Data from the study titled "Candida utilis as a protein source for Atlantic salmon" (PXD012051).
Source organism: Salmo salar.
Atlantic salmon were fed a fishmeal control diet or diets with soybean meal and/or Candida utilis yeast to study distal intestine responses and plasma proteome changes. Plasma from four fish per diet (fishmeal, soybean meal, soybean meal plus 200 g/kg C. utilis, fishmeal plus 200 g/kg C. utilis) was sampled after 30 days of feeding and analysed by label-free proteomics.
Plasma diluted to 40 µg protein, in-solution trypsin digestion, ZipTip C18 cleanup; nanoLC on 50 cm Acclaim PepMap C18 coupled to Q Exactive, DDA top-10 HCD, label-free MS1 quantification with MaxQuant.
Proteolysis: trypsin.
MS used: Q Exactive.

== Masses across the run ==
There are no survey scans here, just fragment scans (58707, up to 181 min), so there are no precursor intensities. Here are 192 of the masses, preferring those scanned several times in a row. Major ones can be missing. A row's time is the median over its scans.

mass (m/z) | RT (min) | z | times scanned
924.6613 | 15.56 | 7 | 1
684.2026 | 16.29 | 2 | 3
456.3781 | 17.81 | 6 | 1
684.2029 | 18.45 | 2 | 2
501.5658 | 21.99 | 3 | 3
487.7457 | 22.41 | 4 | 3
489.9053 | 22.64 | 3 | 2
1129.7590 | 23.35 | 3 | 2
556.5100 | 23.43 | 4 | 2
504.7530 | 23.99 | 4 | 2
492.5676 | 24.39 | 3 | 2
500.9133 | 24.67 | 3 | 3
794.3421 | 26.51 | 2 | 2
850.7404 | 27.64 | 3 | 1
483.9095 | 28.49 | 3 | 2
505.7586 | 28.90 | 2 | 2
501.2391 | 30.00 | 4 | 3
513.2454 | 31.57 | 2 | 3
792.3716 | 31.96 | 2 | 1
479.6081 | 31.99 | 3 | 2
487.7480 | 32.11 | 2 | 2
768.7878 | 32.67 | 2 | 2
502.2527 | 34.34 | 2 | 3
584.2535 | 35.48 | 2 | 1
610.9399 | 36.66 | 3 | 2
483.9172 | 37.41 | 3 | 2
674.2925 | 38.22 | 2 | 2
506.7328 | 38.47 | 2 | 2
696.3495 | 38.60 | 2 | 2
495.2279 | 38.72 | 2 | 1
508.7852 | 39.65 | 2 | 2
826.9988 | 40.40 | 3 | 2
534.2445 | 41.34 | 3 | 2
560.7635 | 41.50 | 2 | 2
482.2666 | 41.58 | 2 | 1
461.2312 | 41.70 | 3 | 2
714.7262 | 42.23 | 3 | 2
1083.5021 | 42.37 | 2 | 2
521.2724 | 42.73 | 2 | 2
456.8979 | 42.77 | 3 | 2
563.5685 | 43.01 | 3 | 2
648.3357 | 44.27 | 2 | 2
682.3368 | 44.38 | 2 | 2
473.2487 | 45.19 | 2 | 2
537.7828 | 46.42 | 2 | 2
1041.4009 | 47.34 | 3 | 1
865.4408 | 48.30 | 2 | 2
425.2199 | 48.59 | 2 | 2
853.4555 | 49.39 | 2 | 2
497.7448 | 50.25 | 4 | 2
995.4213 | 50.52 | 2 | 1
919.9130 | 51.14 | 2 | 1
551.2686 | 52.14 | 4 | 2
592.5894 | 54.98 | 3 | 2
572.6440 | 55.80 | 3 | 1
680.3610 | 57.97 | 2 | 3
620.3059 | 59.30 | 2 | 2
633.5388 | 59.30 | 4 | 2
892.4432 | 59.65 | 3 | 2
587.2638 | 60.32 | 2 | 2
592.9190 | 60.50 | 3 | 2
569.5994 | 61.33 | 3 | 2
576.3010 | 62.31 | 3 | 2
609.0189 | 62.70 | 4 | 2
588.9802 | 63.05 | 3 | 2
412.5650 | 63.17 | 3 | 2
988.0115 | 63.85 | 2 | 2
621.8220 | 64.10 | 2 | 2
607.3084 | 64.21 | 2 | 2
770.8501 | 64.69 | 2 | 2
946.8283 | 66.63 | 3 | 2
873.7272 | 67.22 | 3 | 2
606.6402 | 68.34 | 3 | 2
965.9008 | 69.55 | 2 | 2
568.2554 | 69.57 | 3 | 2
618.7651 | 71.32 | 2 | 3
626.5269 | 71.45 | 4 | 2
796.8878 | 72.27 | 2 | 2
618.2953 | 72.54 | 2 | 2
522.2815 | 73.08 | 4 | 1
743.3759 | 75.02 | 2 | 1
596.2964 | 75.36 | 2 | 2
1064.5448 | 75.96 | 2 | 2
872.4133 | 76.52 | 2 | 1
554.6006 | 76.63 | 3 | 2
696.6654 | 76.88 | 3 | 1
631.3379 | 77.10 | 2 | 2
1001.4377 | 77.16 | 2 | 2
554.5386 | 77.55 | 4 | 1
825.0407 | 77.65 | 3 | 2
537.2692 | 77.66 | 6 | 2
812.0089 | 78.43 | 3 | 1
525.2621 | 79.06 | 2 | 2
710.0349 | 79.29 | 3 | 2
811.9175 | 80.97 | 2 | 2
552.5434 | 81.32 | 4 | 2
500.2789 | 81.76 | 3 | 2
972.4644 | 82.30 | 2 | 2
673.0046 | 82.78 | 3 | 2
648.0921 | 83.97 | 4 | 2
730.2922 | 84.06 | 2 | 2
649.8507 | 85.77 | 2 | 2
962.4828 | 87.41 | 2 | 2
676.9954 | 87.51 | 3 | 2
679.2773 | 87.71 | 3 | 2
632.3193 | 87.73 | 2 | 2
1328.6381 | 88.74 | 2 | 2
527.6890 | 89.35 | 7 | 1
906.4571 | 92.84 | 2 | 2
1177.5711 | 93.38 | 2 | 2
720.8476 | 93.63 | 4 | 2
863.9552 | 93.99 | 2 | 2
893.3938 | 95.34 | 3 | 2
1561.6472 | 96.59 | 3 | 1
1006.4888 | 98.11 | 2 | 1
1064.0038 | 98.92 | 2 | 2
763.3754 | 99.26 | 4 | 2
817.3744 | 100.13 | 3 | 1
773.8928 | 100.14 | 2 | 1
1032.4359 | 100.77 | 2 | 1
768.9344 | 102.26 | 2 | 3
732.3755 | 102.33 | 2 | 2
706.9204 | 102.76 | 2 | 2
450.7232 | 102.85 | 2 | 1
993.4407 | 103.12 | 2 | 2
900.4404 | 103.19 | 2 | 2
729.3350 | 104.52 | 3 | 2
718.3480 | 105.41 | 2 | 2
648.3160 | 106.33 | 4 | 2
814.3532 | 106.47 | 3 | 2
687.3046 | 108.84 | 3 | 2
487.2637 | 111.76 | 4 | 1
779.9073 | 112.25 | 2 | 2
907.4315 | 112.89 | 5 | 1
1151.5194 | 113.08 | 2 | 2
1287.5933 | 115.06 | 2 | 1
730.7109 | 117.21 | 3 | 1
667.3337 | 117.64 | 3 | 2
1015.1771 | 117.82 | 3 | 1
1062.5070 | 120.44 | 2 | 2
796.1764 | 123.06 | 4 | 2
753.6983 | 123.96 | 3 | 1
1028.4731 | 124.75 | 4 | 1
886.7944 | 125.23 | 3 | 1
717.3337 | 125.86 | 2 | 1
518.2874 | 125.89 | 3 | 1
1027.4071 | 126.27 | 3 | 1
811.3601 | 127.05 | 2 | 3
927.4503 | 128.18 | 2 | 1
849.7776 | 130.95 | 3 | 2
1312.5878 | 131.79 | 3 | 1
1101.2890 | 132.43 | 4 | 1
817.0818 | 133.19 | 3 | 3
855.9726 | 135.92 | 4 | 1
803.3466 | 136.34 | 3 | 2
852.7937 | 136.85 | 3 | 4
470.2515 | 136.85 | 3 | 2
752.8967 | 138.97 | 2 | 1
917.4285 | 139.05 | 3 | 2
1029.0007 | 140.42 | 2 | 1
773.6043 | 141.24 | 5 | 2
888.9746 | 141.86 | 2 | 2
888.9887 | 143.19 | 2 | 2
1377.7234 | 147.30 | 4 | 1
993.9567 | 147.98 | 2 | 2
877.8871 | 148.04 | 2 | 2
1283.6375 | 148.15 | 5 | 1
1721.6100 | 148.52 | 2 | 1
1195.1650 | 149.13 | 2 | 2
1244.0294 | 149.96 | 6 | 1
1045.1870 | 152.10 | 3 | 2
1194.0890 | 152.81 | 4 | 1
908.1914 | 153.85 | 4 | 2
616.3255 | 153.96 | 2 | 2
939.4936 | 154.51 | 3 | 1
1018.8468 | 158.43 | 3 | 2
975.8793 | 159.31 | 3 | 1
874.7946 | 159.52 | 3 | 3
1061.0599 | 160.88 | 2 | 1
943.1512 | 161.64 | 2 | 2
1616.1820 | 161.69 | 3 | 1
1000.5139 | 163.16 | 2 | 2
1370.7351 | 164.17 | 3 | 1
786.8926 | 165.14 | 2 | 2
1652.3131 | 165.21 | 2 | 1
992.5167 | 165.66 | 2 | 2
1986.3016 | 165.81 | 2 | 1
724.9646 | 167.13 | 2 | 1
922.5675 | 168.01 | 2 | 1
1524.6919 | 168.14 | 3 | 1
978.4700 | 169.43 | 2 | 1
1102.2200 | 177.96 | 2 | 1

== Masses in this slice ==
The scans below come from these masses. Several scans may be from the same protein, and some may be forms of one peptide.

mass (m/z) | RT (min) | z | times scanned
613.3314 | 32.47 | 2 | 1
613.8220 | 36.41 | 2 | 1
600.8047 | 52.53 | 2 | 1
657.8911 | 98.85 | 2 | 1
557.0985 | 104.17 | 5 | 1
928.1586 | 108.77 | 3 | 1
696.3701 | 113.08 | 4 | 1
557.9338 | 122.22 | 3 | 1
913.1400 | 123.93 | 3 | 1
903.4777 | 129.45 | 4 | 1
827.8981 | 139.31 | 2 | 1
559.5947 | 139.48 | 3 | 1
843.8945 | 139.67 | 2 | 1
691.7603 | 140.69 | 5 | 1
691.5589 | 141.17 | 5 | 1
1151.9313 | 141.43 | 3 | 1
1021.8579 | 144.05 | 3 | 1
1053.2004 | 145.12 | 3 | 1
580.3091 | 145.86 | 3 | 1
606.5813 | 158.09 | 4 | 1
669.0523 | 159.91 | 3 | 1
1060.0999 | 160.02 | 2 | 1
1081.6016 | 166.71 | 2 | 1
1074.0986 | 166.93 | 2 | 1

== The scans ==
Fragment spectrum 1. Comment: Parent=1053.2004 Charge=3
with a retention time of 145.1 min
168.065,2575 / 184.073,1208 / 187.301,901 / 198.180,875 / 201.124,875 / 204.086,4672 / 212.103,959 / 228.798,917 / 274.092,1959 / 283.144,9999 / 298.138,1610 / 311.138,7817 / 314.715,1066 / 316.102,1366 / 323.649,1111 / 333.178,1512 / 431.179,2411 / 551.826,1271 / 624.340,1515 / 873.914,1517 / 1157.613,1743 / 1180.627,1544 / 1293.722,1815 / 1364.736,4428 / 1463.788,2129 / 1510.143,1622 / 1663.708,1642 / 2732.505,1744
What it could be:
* FYLSEGFTVDFTNTAVAIETINKYVGEK selected as M+1 (prob. 55%)
* anything else (prob. 45%)
Peak identities: 201.12 [int(LS)], 283.14 [a2], 311.14 [b2], 333.18 [y3], 1180.63 [y10], 1293.72 [y11], 1364.74 [y12], 1463.79 [y13]

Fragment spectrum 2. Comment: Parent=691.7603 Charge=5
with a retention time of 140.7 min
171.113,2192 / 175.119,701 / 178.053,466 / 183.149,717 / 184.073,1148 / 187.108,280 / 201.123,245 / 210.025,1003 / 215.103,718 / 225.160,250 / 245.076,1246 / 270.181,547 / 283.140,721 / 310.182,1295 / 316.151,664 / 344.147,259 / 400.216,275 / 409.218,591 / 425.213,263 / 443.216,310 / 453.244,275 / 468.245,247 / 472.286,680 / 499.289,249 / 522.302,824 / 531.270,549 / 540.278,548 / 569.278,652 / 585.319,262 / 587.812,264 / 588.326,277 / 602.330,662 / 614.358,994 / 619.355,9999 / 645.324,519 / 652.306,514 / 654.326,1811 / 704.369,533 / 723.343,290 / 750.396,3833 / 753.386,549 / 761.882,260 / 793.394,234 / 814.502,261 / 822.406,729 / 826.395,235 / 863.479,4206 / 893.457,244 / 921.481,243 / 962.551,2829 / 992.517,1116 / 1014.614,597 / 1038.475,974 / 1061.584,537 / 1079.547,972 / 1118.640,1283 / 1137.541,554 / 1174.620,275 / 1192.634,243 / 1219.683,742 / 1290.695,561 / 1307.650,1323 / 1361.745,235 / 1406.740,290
What it could be:
* VAVSEVAHQASLDVDEAGATAAAATGVVLMPLSFR selected as M+1 (prob. 99%)
Peak identities: 171.11 [b2], 175.12 [y1], 187.11 [int(VS)], 201.12 [int(SL)], 215.10 [int(DV)], 245.08 [int(DE)], 270.18 [b3], 310.18 [y5^2+], 316.15 [int(VSE)], 344.15 [int(VDE)], 400.22 [int(QASL)], 409.22 [y3], 443.22 [int(LDVD)], 468.25 [b5-H2O], 522.30 [y4], 531.27 [b11-H2O^2+], 540.28 [b11^2+], 585.32 [b6], 587.81 [b12-H2O^2+], 602.33 [y5-NH3], 619.36 [y5], 645.32 [b13-H2O^2+], 654.33 [b13^2+], 750.40 [y6], 863.48 [y7], 921.48 [b9], 962.55 [y8], 992.52 [b10], 1079.55 [b11], 1118.64 [y10], 1174.62 [b12-H2O], 1192.63 [b12], 1219.68 [y11], 1307.65 [b13], 1361.75 [y13], 1406.74 [b14]

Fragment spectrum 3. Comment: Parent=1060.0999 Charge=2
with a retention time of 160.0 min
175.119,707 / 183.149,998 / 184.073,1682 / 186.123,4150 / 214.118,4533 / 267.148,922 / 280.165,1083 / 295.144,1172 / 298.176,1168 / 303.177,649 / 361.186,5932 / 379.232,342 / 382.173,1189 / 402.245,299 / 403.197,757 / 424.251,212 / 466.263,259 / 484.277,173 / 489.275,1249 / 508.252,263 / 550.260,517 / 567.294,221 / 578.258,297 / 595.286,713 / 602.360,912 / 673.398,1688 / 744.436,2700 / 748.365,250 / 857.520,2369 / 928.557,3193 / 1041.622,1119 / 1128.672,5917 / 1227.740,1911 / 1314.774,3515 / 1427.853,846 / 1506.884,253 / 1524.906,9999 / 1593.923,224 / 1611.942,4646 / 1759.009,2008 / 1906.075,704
What it could be:
* NVFFSPLSVSLALAALSVGAR (prob. 99%)
Peak identities: 175.12 [y1], 186.12 [a2], 214.12 [b2], 267.15 [int(FF-CO)], 280.17 [int(SPL-H2O)], 295.14 [int(FF)], 298.18 [int(SPL)], 303.18 [y3], 361.19 [b3], 382.17 [int(FFS)], 402.25 [y4], 484.28 [int(PLSVS)], 489.28 [y5], 508.25 [b4], 567.29 [a5], 578.26 [b5-NH3], 595.29 [b5], 602.36 [y6], 673.40 [y7], 744.44 [y8], 857.52 [y9], 928.56 [y10], 1128.67 [y12], 1227.74 [y13], 1314.77 [y14], 1427.85 [y15], 1506.88 [y16-H2O], 1524.91 [y16], 1593.92 [y17-H2O], 1611.94 [y17], 1759.01 [y18], 1906.08 [y19]

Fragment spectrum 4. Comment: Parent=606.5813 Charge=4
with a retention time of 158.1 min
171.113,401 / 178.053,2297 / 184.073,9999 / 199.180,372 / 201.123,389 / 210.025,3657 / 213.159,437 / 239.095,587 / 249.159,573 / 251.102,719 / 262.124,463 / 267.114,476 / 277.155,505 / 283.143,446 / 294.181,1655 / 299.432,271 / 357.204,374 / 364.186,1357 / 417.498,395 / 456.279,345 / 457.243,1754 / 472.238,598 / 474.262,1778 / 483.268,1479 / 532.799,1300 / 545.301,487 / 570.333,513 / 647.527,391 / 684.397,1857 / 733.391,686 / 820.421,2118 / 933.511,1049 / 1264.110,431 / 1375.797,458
What it could be:
* LVKDLDPTTVMYLLSYIYFK selected as M+1 (prob. 90%)
Peak identities: 213.16 [b2], 277.16 [y2-NH3], 294.18 [y2], 364.19 [int(LSY)], 456.28 [b4], 457.24 [y3], 472.24 [int(KDLD)], 483.27 [b9-H2O^2+], 532.80 [b10-H2O^2+], 570.33 [y4], 684.40 [b6], 733.39 [y5], 820.42 [y6], 933.51 [y7]

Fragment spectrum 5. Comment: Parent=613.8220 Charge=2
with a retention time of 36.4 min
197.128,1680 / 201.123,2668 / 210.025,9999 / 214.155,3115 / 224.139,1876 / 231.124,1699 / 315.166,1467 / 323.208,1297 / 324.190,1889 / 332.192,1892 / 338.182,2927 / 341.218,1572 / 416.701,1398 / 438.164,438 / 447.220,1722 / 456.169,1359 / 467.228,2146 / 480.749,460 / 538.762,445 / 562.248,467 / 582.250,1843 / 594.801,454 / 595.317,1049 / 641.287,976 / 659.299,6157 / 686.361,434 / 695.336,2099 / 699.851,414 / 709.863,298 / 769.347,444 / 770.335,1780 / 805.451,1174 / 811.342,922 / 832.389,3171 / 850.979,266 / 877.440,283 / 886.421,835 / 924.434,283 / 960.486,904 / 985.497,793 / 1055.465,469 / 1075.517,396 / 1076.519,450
What it could be:
* QLVVQPDN[Deamidated]QGK (prob. 98%)
Peak identities: 214.16 [a2], 224.14 [b2-H2O], 315.17 [y3-NH3], 323.21 [b3-H2O], 324.19 [b3-NH3], 332.19 [y3], 341.22 [b3], 447.22 [y4], 456.17 [int(QPDN[Deamidated])], 562.25 [y5], 641.29 [y6-H2O], 659.30 [y6], 769.35 [y7-H2O], 770.34 [y7-NH3], 877.44 [b8-H2O], 886.42 [y8], 985.50 [y9]

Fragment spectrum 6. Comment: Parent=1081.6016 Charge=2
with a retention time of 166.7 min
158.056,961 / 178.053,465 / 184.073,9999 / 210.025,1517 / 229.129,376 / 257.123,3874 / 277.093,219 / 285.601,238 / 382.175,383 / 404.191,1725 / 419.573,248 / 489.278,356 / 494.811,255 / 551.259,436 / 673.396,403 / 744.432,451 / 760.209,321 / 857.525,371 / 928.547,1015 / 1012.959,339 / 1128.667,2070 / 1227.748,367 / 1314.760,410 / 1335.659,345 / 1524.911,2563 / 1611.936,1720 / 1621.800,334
Against scan 3, this peptide measures about 43.00 Da heavier. Shared peaks include scan 3's y8, y9, y10, y12, y13, y14, y16 and y17. Moved by the same mass: that scan's b2 to 257.12, b3 to 404.19, b4 to 551.26.
What it could be:
* [Carbamyl]-NVFFSPLSVSLALAALSVGAR (prob. 90%)
Peak identities: 158.06 [b1], 229.13 [a2], 257.12 [b2], 382.18 [int(FFS)], 404.19 [b3], 489.28 [y5], 551.26 [b4], 673.40 [y7], 744.43 [y8], 857.53 [y9], 928.55 [y10], 1128.67 [y12], 1227.75 [y13], 1314.76 [y14], 1524.91 [y16], 1611.94 [y17]

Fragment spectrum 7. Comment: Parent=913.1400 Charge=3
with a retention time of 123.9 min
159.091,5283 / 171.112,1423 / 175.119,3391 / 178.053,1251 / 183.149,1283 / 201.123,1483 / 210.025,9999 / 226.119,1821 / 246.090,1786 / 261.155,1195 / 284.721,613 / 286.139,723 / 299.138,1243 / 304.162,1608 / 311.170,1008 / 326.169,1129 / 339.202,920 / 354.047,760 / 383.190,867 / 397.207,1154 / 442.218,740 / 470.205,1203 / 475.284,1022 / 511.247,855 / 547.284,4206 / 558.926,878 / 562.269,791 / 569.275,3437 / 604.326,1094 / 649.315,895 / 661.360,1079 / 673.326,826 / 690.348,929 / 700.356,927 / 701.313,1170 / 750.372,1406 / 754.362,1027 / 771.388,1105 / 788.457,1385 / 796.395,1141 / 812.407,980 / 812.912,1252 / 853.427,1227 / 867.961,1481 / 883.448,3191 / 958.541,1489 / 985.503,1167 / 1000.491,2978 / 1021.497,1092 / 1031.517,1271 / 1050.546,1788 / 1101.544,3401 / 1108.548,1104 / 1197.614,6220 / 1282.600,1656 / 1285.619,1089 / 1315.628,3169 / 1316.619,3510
What it could be:
* RFYLSEGFTVDFTNTAVAIETINK selected as M+1 (prob. 85%)
* anything else (prob. 15%)
Peak identities: 261.16 [y2], 475.28 [y4], 604.33 [y5], 649.32 [b11-H2O^2+], 788.46 [y7], 796.40 [b6], 853.43 [b7], 958.54 [y9], 1000.49 [b8], 1101.54 [b9], 1315.63 [b11]

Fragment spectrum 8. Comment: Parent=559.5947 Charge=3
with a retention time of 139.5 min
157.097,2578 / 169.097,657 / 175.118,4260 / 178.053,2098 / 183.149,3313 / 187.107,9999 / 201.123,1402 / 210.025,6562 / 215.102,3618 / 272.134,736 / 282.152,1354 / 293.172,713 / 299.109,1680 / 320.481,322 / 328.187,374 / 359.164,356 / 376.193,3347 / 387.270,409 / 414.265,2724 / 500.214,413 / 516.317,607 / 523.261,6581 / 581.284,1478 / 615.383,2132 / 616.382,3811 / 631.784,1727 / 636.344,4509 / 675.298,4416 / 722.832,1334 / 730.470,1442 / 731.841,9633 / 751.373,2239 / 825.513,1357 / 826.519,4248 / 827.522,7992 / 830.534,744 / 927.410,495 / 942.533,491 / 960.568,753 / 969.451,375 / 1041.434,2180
What it could be:
* DVLSGMGMLDIFSNR and a sodium ion in place of a proton (+21.982 Da), position not fixed by the fragments (prob. 90%)
Peak identities: 175.12 [y1], 187.11 [a2], 201.12 [int(LS)], 215.10 [b2], 272.13 [y2-NH3], 328.19 [b3], 359.16 [y3-NH3], 376.19 [y3], 523.26 [y4], 631.78 [y11^2+], 636.34 [y5], 675.30 [y12^2+], 722.83 [y13-H2O^2+], 731.84 [y13^2+], 1041.43 [b10]

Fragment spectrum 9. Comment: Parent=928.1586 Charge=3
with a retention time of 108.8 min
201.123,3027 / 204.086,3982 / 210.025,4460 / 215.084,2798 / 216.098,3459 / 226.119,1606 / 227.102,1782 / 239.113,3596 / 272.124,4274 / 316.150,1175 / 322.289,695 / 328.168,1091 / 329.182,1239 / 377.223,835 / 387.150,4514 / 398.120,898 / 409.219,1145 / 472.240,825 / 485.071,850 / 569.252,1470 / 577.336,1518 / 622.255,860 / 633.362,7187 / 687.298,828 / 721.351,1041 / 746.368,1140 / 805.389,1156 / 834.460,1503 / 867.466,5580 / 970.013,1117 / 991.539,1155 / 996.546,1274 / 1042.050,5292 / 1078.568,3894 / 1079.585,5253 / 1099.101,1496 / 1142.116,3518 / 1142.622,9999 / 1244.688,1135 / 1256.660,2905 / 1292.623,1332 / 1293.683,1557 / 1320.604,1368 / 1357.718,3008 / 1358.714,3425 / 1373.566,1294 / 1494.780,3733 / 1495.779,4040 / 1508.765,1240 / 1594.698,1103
What it could be:
* N[Deamidated]GVDLSIGSALFLHNTFKPHPEFLK (prob. 90%)
Peak identities: 216.10 [int(GSA)], 272.12 [b3], 316.15 [int(DLS)], 329.18 [int(IGSA)], 387.15 [b4], 569.25 [b6-H2O], 633.36 [y5], 867.47 [y7], 1042.05 [y18^2+], 1142.12 [y20^2+], 1142.62 [y9], 1357.72 [y11], 1358.71 [y11 isotope], 1494.78 [y12], 1495.78 [y12 isotope]

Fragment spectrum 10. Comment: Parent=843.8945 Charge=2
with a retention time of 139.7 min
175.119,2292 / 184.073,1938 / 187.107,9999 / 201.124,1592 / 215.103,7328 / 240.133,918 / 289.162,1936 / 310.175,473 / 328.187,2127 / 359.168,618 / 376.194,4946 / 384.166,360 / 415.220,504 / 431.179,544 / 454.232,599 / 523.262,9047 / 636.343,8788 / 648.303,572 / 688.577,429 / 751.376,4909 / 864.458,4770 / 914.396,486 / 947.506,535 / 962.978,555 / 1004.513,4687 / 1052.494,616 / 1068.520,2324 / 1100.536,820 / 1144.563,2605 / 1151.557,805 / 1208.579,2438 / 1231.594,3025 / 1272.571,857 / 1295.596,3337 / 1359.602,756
Compared with scan 8, this peptide measures about 10.01 Da heavier. Shared peaks include that scan's b2, b3, y1, y3, y4 and y5.
What it could be:
* DVLSGM[Oxidation]GM[Oxidation]LDIFSNR (prob. 99%)
Peak identities: 175.12 [y1], 187.11 [a2], 201.12 [int(LS)], 215.10 [b2], 289.16 [y2], 310.18 [b3-H2O], 328.19 [b3], 359.17 [y3-NH3], 376.19 [y3], 415.22 [b4], 454.23 [b5-H2O], 523.26 [y4], 636.34 [y5], 751.38 [y6], 864.46 [y7], 1004.51 [y9-CH4SO], 1068.52 [y9], 1100.54 [b11-CH4SO], 1151.56 [y10-CH4SO], 1208.58 [y11-CH4SO], 1272.57 [y11], 1359.60 [y12]

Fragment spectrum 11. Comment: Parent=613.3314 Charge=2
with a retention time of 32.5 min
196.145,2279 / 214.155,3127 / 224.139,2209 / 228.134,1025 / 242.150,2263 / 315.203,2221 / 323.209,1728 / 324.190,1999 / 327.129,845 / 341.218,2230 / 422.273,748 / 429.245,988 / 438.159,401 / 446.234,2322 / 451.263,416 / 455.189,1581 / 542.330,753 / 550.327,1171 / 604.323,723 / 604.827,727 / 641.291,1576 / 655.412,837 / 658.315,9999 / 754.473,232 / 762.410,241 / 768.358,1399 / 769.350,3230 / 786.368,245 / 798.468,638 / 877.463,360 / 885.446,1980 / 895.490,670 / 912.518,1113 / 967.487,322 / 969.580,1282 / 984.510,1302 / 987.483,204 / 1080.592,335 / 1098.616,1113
Against scan 5, this peptide measures about 0.98 Da lighter. The peaks in common include that scan's b3. Shifted by that mass: that scan's y4 to 446.23, y6 to 658.32, y8 to 885.45, y9 to 984.51.
What it could be:
* QLVVQPDNQGK (prob. 99%)
Peak identities: 214.16 [a2], 224.14 [b2-H2O], 228.13 [int(VQ)], 242.15 [b2], 323.21 [b3-H2O], 324.19 [b3-NH3], 327.13 [int(PDN)], 341.22 [b3], 422.27 [b4-H2O], 446.23 [y4], 455.19 [int(QPDN)], 604.32 [prec-H2O^2+], 604.83 [prec-H2O^2+ isotope], 641.29 [y6-NH3], 658.32 [y6], 762.41 [b7-H2O], 768.36 [y7-H2O], 769.35 [y7-NH3], 786.37 [y7], 885.45 [y8], 967.49 [y9-NH3], 984.51 [y9]

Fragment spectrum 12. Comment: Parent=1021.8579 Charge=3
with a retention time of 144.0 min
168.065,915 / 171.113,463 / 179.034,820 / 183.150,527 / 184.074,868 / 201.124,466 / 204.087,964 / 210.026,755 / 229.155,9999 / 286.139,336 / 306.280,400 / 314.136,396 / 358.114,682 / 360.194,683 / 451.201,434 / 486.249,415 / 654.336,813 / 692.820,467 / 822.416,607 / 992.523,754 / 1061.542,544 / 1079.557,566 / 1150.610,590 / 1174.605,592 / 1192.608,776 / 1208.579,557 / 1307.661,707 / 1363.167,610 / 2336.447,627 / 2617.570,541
What it could be:
* VAVSEVAHQASLDVDEAGATAAAATGVVLMPL (prob. 60%)
* anything else (prob. 40%)
Peak identities: 171.11 [b2], 201.12 [int(SL)], 229.16 [y2], 360.19 [y3], 486.25 [b5], 654.34 [b13^2+], 992.52 [b10], 1061.54 [b11-H2O], 1079.56 [b11], 1174.61 [b12-H2O], 1307.66 [b13]

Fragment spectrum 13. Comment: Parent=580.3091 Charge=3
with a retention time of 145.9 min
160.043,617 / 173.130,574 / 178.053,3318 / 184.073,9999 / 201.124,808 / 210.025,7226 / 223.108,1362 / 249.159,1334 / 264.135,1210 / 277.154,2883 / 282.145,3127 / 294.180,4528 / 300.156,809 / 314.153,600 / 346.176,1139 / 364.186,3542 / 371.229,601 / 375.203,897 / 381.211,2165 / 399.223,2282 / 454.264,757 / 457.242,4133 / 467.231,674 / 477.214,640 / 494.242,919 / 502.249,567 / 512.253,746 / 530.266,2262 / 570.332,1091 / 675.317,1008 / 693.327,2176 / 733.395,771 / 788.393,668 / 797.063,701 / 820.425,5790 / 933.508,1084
What it could be:
* PTTVMYLLSYIYFK (prob. 99%)
Peak identities: 173.13 [int(TV-CO)], 201.12 [int(TV)], 277.15 [y2-NH3], 282.15 [b3-H2O], 294.18 [y2], 300.16 [b3], 346.18 [int(LSY-H2O)], 364.19 [int(LSY)], 371.23 [a4], 381.21 [b4-H2O], 399.22 [b4], 457.24 [y3], 512.25 [b5-H2O], 530.27 [b5], 570.33 [y4], 675.32 [b6-H2O], 693.33 [b6], 733.40 [y5], 788.39 [b7-H2O], 820.43 [y6], 933.51 [y7]

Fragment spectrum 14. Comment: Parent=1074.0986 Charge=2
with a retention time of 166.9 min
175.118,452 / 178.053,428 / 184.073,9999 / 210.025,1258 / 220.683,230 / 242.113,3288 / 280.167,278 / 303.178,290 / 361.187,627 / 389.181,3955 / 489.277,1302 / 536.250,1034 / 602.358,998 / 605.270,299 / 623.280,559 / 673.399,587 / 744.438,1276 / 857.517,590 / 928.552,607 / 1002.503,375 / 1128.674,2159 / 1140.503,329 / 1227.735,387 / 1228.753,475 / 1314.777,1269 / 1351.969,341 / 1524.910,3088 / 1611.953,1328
Against scan 3, this peptide measures about 28.00 Da heavier. The peaks in common include scan 3's y8, y9, y10, y12, y13, y14, y16 and y17. Moved by the same mass: scan 3's b2 to 242.11, b3 to 389.18, b4 to 536.25, b5 to 623.28.
What it could be:
* [Formyl]-NVFFSPLSVSLALAALSVGAR (prob. 85%)
* anything else (prob. 15%)
Peak identities: 175.12 [y1], 242.11 [b2], 303.18 [y3], 361.19 [a3], 389.18 [b3], 489.28 [y5], 536.25 [b4], 602.36 [y6], 605.27 [b5-H2O], 623.28 [b5], 673.40 [y7], 744.44 [y8], 857.52 [y9], 928.55 [y10], 1002.50 [b9-NH3], 1128.67 [y12], 1227.74 [y13], 1314.78 [y14], 1524.91 [y16], 1611.95 [y17]

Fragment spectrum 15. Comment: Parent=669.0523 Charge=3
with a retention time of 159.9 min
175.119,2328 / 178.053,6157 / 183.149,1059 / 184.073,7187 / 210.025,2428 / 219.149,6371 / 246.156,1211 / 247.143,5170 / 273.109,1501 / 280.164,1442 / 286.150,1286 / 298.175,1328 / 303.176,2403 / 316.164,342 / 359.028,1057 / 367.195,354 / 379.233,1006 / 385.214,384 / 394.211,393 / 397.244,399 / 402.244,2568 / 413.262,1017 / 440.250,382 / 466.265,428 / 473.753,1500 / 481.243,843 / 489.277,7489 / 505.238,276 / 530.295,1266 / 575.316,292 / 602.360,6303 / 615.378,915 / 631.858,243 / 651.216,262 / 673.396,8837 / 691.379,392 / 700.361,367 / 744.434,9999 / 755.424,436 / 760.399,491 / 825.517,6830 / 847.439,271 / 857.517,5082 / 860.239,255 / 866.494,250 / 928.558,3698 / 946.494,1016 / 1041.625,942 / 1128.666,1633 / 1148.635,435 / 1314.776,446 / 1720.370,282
Compared with scan 3, the neutral mass is about 114.05 Da lighter. The peaks in common include that scan's y5, y6, y7, y8, y9, y10, y12 and y14. Moved by the same mass: scan 3's b3 to 247.14 (b2 here), b4 to 394.21 (b3 here), b5 to 481.24 (b4 here).
What it could be:
* VFFSPLSVSLALAALSVGAR (prob. 99%)
Peak identities: 175.12 [y1], 219.15 [a2], 246.16 [y2], 247.14 [b2], 280.16 [int(SPL-H2O)], 286.15 [y3-NH3], 298.18 [int(SPL)], 303.18 [y3], 385.21 [y4-NH3], 394.21 [b3], 397.24 [int(PLSV)], 402.24 [y4], 481.24 [b4], 489.28 [y5], 602.36 [y6], 673.40 [y7], 691.38 [b6], 744.43 [y8], 760.40 [b7-H2O], 857.52 [y9], 928.56 [y10], 946.49 [b9-H2O], 1128.67 [y12], 1148.64 [b11], 1314.78 [y14]

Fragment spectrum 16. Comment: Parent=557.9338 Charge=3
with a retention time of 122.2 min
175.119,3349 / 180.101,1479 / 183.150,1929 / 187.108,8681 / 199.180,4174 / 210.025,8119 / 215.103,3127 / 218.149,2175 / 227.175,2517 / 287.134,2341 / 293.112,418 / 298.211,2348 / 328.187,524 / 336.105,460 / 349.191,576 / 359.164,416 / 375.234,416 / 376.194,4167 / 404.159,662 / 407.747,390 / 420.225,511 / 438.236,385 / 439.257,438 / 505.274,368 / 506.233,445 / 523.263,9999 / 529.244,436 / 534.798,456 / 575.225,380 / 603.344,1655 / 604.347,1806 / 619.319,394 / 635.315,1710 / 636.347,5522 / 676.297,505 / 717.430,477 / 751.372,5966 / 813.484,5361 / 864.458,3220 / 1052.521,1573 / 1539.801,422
What it could be:
* DVLSGM[Oxidation]GMLDIFSNR selected as M+1 (prob. 99%)
Peak identities: 175.12 [y1], 187.11 [a2], 215.10 [b2], 328.19 [b3], 336.11 [int(M[Oxidation]GM)], 359.16 [y3-NH3], 376.19 [y3], 506.23 [y4-NH3], 523.26 [y4], 619.32 [y5-NH3], 636.35 [y5], 676.30 [b7], 751.37 [y6], 864.46 [y7], 1052.52 [y9]

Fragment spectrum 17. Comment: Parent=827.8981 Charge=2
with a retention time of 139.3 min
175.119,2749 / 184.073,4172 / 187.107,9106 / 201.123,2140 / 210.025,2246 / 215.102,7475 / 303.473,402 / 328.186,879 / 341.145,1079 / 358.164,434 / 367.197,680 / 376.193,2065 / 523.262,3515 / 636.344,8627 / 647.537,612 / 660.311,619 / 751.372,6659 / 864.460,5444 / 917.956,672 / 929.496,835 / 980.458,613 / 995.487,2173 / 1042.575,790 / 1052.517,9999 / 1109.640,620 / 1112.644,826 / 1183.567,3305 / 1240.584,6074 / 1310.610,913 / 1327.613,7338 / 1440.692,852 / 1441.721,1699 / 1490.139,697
Compared with scan 8, the neutral mass is about 21.98 Da lighter. Recurring here: scan 8's b2, b3, y1, y3, y4 and y5.
What it could be:
* DVLSGMGMLDIFSNR (prob. 99%)
Peak identities: 175.12 [y1], 187.11 [a2], 201.12 [int(LS)], 215.10 [b2], 328.19 [b3], 376.19 [y3], 523.26 [y4], 636.34 [y5], 751.37 [y6], 864.46 [y7], 995.49 [y8], 1052.52 [y9], 1183.57 [y10], 1240.58 [y11], 1327.61 [y12], 1440.69 [y13]

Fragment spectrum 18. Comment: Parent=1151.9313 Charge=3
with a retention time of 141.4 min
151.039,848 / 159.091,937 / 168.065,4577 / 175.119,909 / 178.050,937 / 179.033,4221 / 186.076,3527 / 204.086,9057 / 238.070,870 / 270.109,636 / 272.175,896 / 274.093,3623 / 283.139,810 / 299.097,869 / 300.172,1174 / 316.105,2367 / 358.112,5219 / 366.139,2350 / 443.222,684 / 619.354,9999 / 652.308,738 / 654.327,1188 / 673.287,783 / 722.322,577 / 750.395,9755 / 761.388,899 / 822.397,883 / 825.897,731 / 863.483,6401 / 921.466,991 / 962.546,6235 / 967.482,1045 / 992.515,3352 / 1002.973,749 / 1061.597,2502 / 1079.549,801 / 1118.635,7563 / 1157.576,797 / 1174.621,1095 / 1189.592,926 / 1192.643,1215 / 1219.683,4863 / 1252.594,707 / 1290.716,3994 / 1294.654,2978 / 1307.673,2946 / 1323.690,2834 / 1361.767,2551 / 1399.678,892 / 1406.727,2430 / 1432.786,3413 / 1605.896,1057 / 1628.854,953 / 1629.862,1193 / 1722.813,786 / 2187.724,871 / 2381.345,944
What it could be:
* VAVSEVAHQASLDVDEAGATAAAATGVVLMPLSFR (prob. 99%)
Peak identities: 175.12 [y1], 619.35 [y5], 654.33 [b13^2+], 750.40 [y6], 761.39 [b15^2+], 825.90 [b16^2+], 863.48 [y7], 921.47 [b9], 962.55 [y8], 992.52 [b10], 1002.97 [b21-NH3^2+], 1061.60 [y9], 1079.55 [b11], 1118.64 [y10], 1174.62 [b12-H2O], 1192.64 [b12], 1219.68 [y11], 1290.72 [y12], 1307.67 [b13], 1361.77 [y13], 1406.73 [b14], 1432.79 [y14]

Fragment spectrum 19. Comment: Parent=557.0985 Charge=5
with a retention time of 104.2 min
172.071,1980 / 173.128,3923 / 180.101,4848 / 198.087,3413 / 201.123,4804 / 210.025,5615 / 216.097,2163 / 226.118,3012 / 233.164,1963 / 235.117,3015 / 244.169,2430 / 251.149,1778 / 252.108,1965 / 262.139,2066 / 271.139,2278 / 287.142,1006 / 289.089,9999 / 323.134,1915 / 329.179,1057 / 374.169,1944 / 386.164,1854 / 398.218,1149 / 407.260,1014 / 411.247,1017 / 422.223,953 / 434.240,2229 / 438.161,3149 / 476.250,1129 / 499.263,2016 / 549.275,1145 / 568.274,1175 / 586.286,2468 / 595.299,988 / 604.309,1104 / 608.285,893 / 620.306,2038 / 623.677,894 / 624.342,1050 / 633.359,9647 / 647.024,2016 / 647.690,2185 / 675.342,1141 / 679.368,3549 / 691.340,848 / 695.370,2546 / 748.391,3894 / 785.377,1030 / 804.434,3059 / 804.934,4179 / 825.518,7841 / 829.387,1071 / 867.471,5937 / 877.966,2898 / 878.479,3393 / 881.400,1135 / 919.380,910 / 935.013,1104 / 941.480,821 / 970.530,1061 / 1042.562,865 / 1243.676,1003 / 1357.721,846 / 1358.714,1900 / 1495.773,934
Relative to scan 9, the neutral mass is about 1.00 Da lighter. Shared peaks include scan 9's y5, y7 and y11.
What it could be:
* NGVDLSIGSALFLHNTFKPHPEFLK (prob. 99%)
Peak identities: 172.07 [b2], 198.09 [int(GSA-H2O)], 216.10 [int(GSA)], 271.14 [b3], 329.18 [int(IGSA)], 374.17 [int(PEF)], 386.16 [b4], 398.22 [int(FLH)], 407.26 [y3], 434.24 [y7^2+], 568.27 [b6-H2O], 586.29 [b6], 633.36 [y5], 647.02 [y16^3+], 679.37 [y11^2+], 804.43 [y13^2+], 804.93 [y13^2+ isotope], 867.47 [y7], 877.97 [y14^2+], 1243.68 [y10], 1357.72 [y11]

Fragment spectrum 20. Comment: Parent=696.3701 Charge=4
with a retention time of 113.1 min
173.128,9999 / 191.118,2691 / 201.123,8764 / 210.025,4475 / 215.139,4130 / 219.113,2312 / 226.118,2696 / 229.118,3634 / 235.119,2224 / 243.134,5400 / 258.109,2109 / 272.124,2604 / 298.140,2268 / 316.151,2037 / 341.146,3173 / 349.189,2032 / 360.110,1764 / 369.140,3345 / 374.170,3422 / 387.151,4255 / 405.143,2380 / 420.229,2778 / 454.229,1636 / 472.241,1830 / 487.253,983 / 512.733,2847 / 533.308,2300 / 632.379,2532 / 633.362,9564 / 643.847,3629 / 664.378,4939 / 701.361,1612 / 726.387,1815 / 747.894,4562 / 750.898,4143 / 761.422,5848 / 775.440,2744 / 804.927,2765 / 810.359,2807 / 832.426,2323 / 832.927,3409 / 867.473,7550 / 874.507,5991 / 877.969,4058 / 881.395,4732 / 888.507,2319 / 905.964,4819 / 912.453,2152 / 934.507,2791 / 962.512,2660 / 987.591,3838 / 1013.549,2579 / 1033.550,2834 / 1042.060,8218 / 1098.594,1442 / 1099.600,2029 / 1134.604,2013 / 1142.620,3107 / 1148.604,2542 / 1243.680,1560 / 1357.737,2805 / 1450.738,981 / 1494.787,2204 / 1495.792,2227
The same neutral mass as scan 9, in a different charge state, but 4 min later. The peaks in common include scan 9's b3, b4, y5, y7, y9, y11, y12 and y18^2+.
What it could be:
* N[Deamidated]GVDLSIGSALFLHNTFKPHPEFLK (prob. 90%)
Peak identities: 272.12 [b3], 298.14 [int(DLS-H2O)], 316.15 [int(DLS)], 369.14 [b4-H2O], 374.17 [int(PEF)], 387.15 [b4], 487.25 [int(PEFL)], 633.36 [y5], 747.89 [y12^2+], 867.47 [y7], 877.97 [y14^2+], 934.51 [y15^2+], 1013.55 [y17^2+], 1033.55 [y18-NH3^2+], 1042.06 [y18^2+], 1098.59 [y19^2+], 1142.62 [y9], 1243.68 [y10], 1357.74 [y11], 1494.79 [y12], 1495.79 [y12 isotope]

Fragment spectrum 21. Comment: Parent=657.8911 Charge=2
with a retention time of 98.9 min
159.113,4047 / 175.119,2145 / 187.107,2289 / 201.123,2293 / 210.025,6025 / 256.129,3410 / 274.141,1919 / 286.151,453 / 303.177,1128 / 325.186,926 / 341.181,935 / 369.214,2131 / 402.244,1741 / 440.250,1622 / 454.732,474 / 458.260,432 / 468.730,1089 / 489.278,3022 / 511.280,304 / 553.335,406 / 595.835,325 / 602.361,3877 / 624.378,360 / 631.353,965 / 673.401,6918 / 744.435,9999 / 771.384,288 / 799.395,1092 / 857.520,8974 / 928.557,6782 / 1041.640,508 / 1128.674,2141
Compared with scan 15, this peptide measures about 690.37 Da lighter. The peaks in common include that scan's y4, y5, y6, y7, y8, y9, y10 and y12. Shifted by that mass: that scan's b11 to 458.26 (b5 here).
What it could be:
* SVSLALAALSVGAR (prob. 99%)
Peak identities: 159.11 [a2], 175.12 [y1], 187.11 [b2], 201.12 [int(SL)], 256.13 [b3-H2O], 274.14 [b3], 286.15 [y3-NH3], 303.18 [y3], 369.21 [b4-H2O], 402.24 [y4], 440.25 [b5-H2O], 458.26 [b5], 489.28 [y5], 553.34 [b6-H2O], 602.36 [y6], 673.40 [y7], 744.44 [y8], 857.52 [y9], 928.56 [y10], 1041.64 [y11], 1128.67 [y12]

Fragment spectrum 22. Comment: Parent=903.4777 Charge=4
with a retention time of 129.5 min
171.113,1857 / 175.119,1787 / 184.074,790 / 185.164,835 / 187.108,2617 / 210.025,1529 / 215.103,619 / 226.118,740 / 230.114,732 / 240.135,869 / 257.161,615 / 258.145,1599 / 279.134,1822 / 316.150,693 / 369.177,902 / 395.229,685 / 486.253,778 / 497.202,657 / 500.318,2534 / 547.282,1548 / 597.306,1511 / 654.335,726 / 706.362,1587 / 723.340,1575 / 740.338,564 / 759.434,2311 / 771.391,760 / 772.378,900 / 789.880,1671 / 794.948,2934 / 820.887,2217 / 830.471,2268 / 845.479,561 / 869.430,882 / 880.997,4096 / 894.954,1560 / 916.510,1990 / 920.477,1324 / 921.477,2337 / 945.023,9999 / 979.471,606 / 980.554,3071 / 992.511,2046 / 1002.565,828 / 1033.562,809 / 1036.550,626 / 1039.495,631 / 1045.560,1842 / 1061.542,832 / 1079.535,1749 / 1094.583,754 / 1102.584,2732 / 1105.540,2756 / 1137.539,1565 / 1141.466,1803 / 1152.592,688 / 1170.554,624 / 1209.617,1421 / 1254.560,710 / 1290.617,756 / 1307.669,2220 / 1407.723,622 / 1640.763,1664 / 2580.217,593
What it could be:
* VAVSEVAHQASLDVDEAGATAAAATGVVLMPLSFRR selected as M+1 (prob. 90%)
Peak identities: 171.11 [b2], 175.12 [y1], 187.11 [int(VS)], 215.10 [int(DV)], 230.11 [int(GAT)], 240.14 [int(AVS-H2O)], 258.15 [int(AVS)], 316.15 [int(VSE)], 486.25 [b5], 654.34 [b13^2+], 759.43 [y14^2+], 794.95 [y15^2+], 830.47 [y16^2+], 881.00 [y17^2+], 916.51 [y18^2+], 921.48 [b9], 945.02 [y19^2+], 980.55 [y20^2+], 992.51 [b10], 1002.57 [y8-NH3], 1036.55 [y21-NH3^2+], 1061.54 [b11-H2O], 1079.54 [b11], 1102.58 [y22^2+], 1209.62 [y24^2+], 1290.62 [b13-NH3], 1307.67 [b13]

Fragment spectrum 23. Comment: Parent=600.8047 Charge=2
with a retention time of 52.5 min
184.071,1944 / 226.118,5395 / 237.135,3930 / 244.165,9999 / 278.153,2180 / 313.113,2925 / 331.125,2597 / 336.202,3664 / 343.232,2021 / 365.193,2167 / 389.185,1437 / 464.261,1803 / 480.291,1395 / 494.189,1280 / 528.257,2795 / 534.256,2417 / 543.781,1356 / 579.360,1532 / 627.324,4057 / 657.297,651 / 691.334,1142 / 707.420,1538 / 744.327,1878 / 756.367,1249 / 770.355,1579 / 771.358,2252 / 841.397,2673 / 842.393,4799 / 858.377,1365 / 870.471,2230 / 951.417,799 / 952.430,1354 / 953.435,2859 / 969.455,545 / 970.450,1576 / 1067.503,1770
What it could be:
* [Carbamyl]-ASEYQVHVPK (prob. 85%)
* anything else (prob. 15%)
Peak identities: 184.07 [b2-H2O], 244.17 [y2], 313.11 [b3-H2O], 331.13 [b3], 336.20 [int(VHV)], 343.23 [y3], 365.19 [int(QVH)], 464.26 [int(QVHV)], 480.29 [y4], 494.19 [b4], 528.26 [int(YQVH)], 543.78 [y9^2+], 579.36 [y5], 707.42 [y6], 858.38 [b7], 870.47 [y7]

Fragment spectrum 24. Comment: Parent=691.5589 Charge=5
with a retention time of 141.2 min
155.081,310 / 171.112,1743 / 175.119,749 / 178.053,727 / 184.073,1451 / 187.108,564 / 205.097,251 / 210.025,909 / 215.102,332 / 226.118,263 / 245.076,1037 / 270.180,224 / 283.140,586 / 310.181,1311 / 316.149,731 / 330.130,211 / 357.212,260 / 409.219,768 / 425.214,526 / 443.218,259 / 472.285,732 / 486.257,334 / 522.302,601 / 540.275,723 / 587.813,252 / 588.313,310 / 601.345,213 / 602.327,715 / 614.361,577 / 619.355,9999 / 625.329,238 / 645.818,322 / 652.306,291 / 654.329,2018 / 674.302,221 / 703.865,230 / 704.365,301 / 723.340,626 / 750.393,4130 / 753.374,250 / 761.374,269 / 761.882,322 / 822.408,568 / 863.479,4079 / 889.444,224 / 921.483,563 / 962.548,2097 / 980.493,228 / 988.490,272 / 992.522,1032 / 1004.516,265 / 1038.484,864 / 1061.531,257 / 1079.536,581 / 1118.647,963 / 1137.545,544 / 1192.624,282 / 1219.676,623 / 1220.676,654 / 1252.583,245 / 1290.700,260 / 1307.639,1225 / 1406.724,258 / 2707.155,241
The same neutral mass as scan 18, at another charge and at about the same time. Recurring here: scan 18's y1, y5, y6, y7, y8, y10, y11 and y12.
What it could be:
* VAVSEVAHQASLDVDEAGATAAAATGVVLMPLSFR (prob. 99%)
Peak identities: 171.11 [b2], 175.12 [y1], 187.11 [int(VS)], 215.10 [int(DV)], 245.08 [int(DE)], 270.18 [b3], 310.18 [y5^2+], 316.15 [int(VSE)], 330.13 [int(DVD)], 357.21 [b4], 409.22 [y3], 486.26 [b5], 522.30 [y4], 540.28 [b11^2+], 587.81 [b12-H2O^2+], 588.31 [b12-NH3^2+], 601.35 [y5-H2O], 602.33 [y5-NH3], 619.36 [y5], 645.82 [b13-NH3^2+], 654.33 [b13^2+], 703.87 [b14^2+], 704.37 [b14^2+ isotope], 750.39 [y6], 761.37 [b15^2+], 761.88 [b15^2+ isotope], 863.48 [y7], 921.48 [b9], 962.55 [y8], 992.52 [b10], 1038.48 [b22-NH3^2+], 1061.53 [b11-H2O], 1079.54 [b11], 1118.65 [y10], 1192.62 [b12], 1219.68 [y11], 1220.68 [y11 isotope], 1290.70 [y12], 1307.64 [b13], 1406.72 [b14]

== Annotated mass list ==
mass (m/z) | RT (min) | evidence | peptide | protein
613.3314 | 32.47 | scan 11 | QLVVQPDNQGK | Thyroxine-binding globulin (A0A1S3NL72)
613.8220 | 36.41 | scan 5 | QLVVQPDN[Deamidated]QGK | Thyroxine-binding globulin (A0A1S3NL72)
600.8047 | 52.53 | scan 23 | [Carbamyl]-ASEYQVHVPK | Thyroxine-binding globulin (A0A1S3NL72)
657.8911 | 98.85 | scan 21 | SVSLALAALSVGAR | Thyroxine-binding globulin (A0A1S3NL72)
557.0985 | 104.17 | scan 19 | NGVDLSIGSALFLHNTFKPHPEFLK | Thyroxine-binding globulin (A0A1S3NL72)
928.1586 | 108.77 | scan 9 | N[Deamidated]GVDLSIGSALFLHNTFKPHPEFLK | Thyroxine-binding globulin (A0A1S3NL72)
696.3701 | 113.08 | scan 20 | N[Deamidated]GVDLSIGSALFLHNTFKPHPEFLK | Thyroxine-binding globulin (A0A1S3NL72)
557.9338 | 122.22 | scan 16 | DVLSGM[Oxidation]GMLDIFSNR selected as M+1 | Thyroxine-binding globulin (A0A1S3NL72)
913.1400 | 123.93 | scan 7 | RFYLSEGFTVDFTNTAVAIETINK selected as M+1 | Thyroxine-binding globulin (A0A1S3NL72)
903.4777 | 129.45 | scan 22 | VAVSEVAHQASLDVDEAGATAAAATGVVLMPLSFRR selected as M+1 | Thyroxine-binding globulin (A0A1S3NL72)
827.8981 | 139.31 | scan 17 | DVLSGMGMLDIFSNR | Thyroxine-binding globulin (A0A1S3NL72)
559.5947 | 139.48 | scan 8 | DVLSGMGMLDIFSNR + a sodium ion in place of a proton (+21.982 Da) (site open) | Thyroxine-binding globulin (A0A1S3NL72)
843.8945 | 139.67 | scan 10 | DVLSGM[Oxidation]GM[Oxidation]LDIFSNR | Thyroxine-binding globulin (A0A1S3NL72)
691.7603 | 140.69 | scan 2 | VAVSEVAHQASLDVDEAGATAAAATGVVLMPLSFR selected as M+1 | Thyroxine-binding globulin (A0A1S3NL72)
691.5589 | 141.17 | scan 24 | VAVSEVAHQASLDVDEAGATAAAATGVVLMPLSFR | Thyroxine-binding globulin (A0A1S3NL72)
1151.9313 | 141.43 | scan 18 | VAVSEVAHQASLDVDEAGATAAAATGVVLMPLSFR | Thyroxine-binding globulin (A0A1S3NL72)
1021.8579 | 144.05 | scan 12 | VAVSEVAHQASLDVDEAGATAAAATGVVLMPL (uncertain) | Thyroxine-binding globulin (A0A1S3NL72), if the peptide is right
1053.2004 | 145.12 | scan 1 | FYLSEGFTVDFTNTAVAIETINKYVGEK selected as M+1 (uncertain) | Thyroxine-binding globulin (A0A1S3NL72), if the peptide is right
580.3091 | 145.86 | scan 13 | PTTVMYLLSYIYFK | Thyroxine-binding globulin (A0A1S3NL72)
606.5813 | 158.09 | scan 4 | LVKDLDPTTVMYLLSYIYFK selected as M+1 | Thyroxine-binding globulin (A0A1S3NL72)
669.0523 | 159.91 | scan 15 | VFFSPLSVSLALAALSVGAR | Thyroxine-binding globulin (A0A1S3NL72)
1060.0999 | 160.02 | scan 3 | NVFFSPLSVSLALAALSVGAR | Thyroxine-binding globulin (A0A1S3NL72)
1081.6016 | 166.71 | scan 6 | [Carbamyl]-NVFFSPLSVSLALAALSVGAR | Thyroxine-binding globulin (A0A1S3NL72)
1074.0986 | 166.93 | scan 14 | [Formyl]-NVFFSPLSVSLALAALSVGAR | Thyroxine-binding globulin (A0A1S3NL72)

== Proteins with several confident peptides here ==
- Scans 2, 3, 4, 5, 6, 7, 8, 9, 10, 11, 13, 14, 15, 16, 17, 18, 19, 20, 21, 22, 23 and 24: 12 peptides of Thyroxine-binding globulin (LOC106580072, A0A1S3NL72). These scans cover residues 82-113, 151-175, 179-202, 215-234, 323-332, 343-357 and 369-404 of its 438 residues. Scans 1 and 12 may belong here too.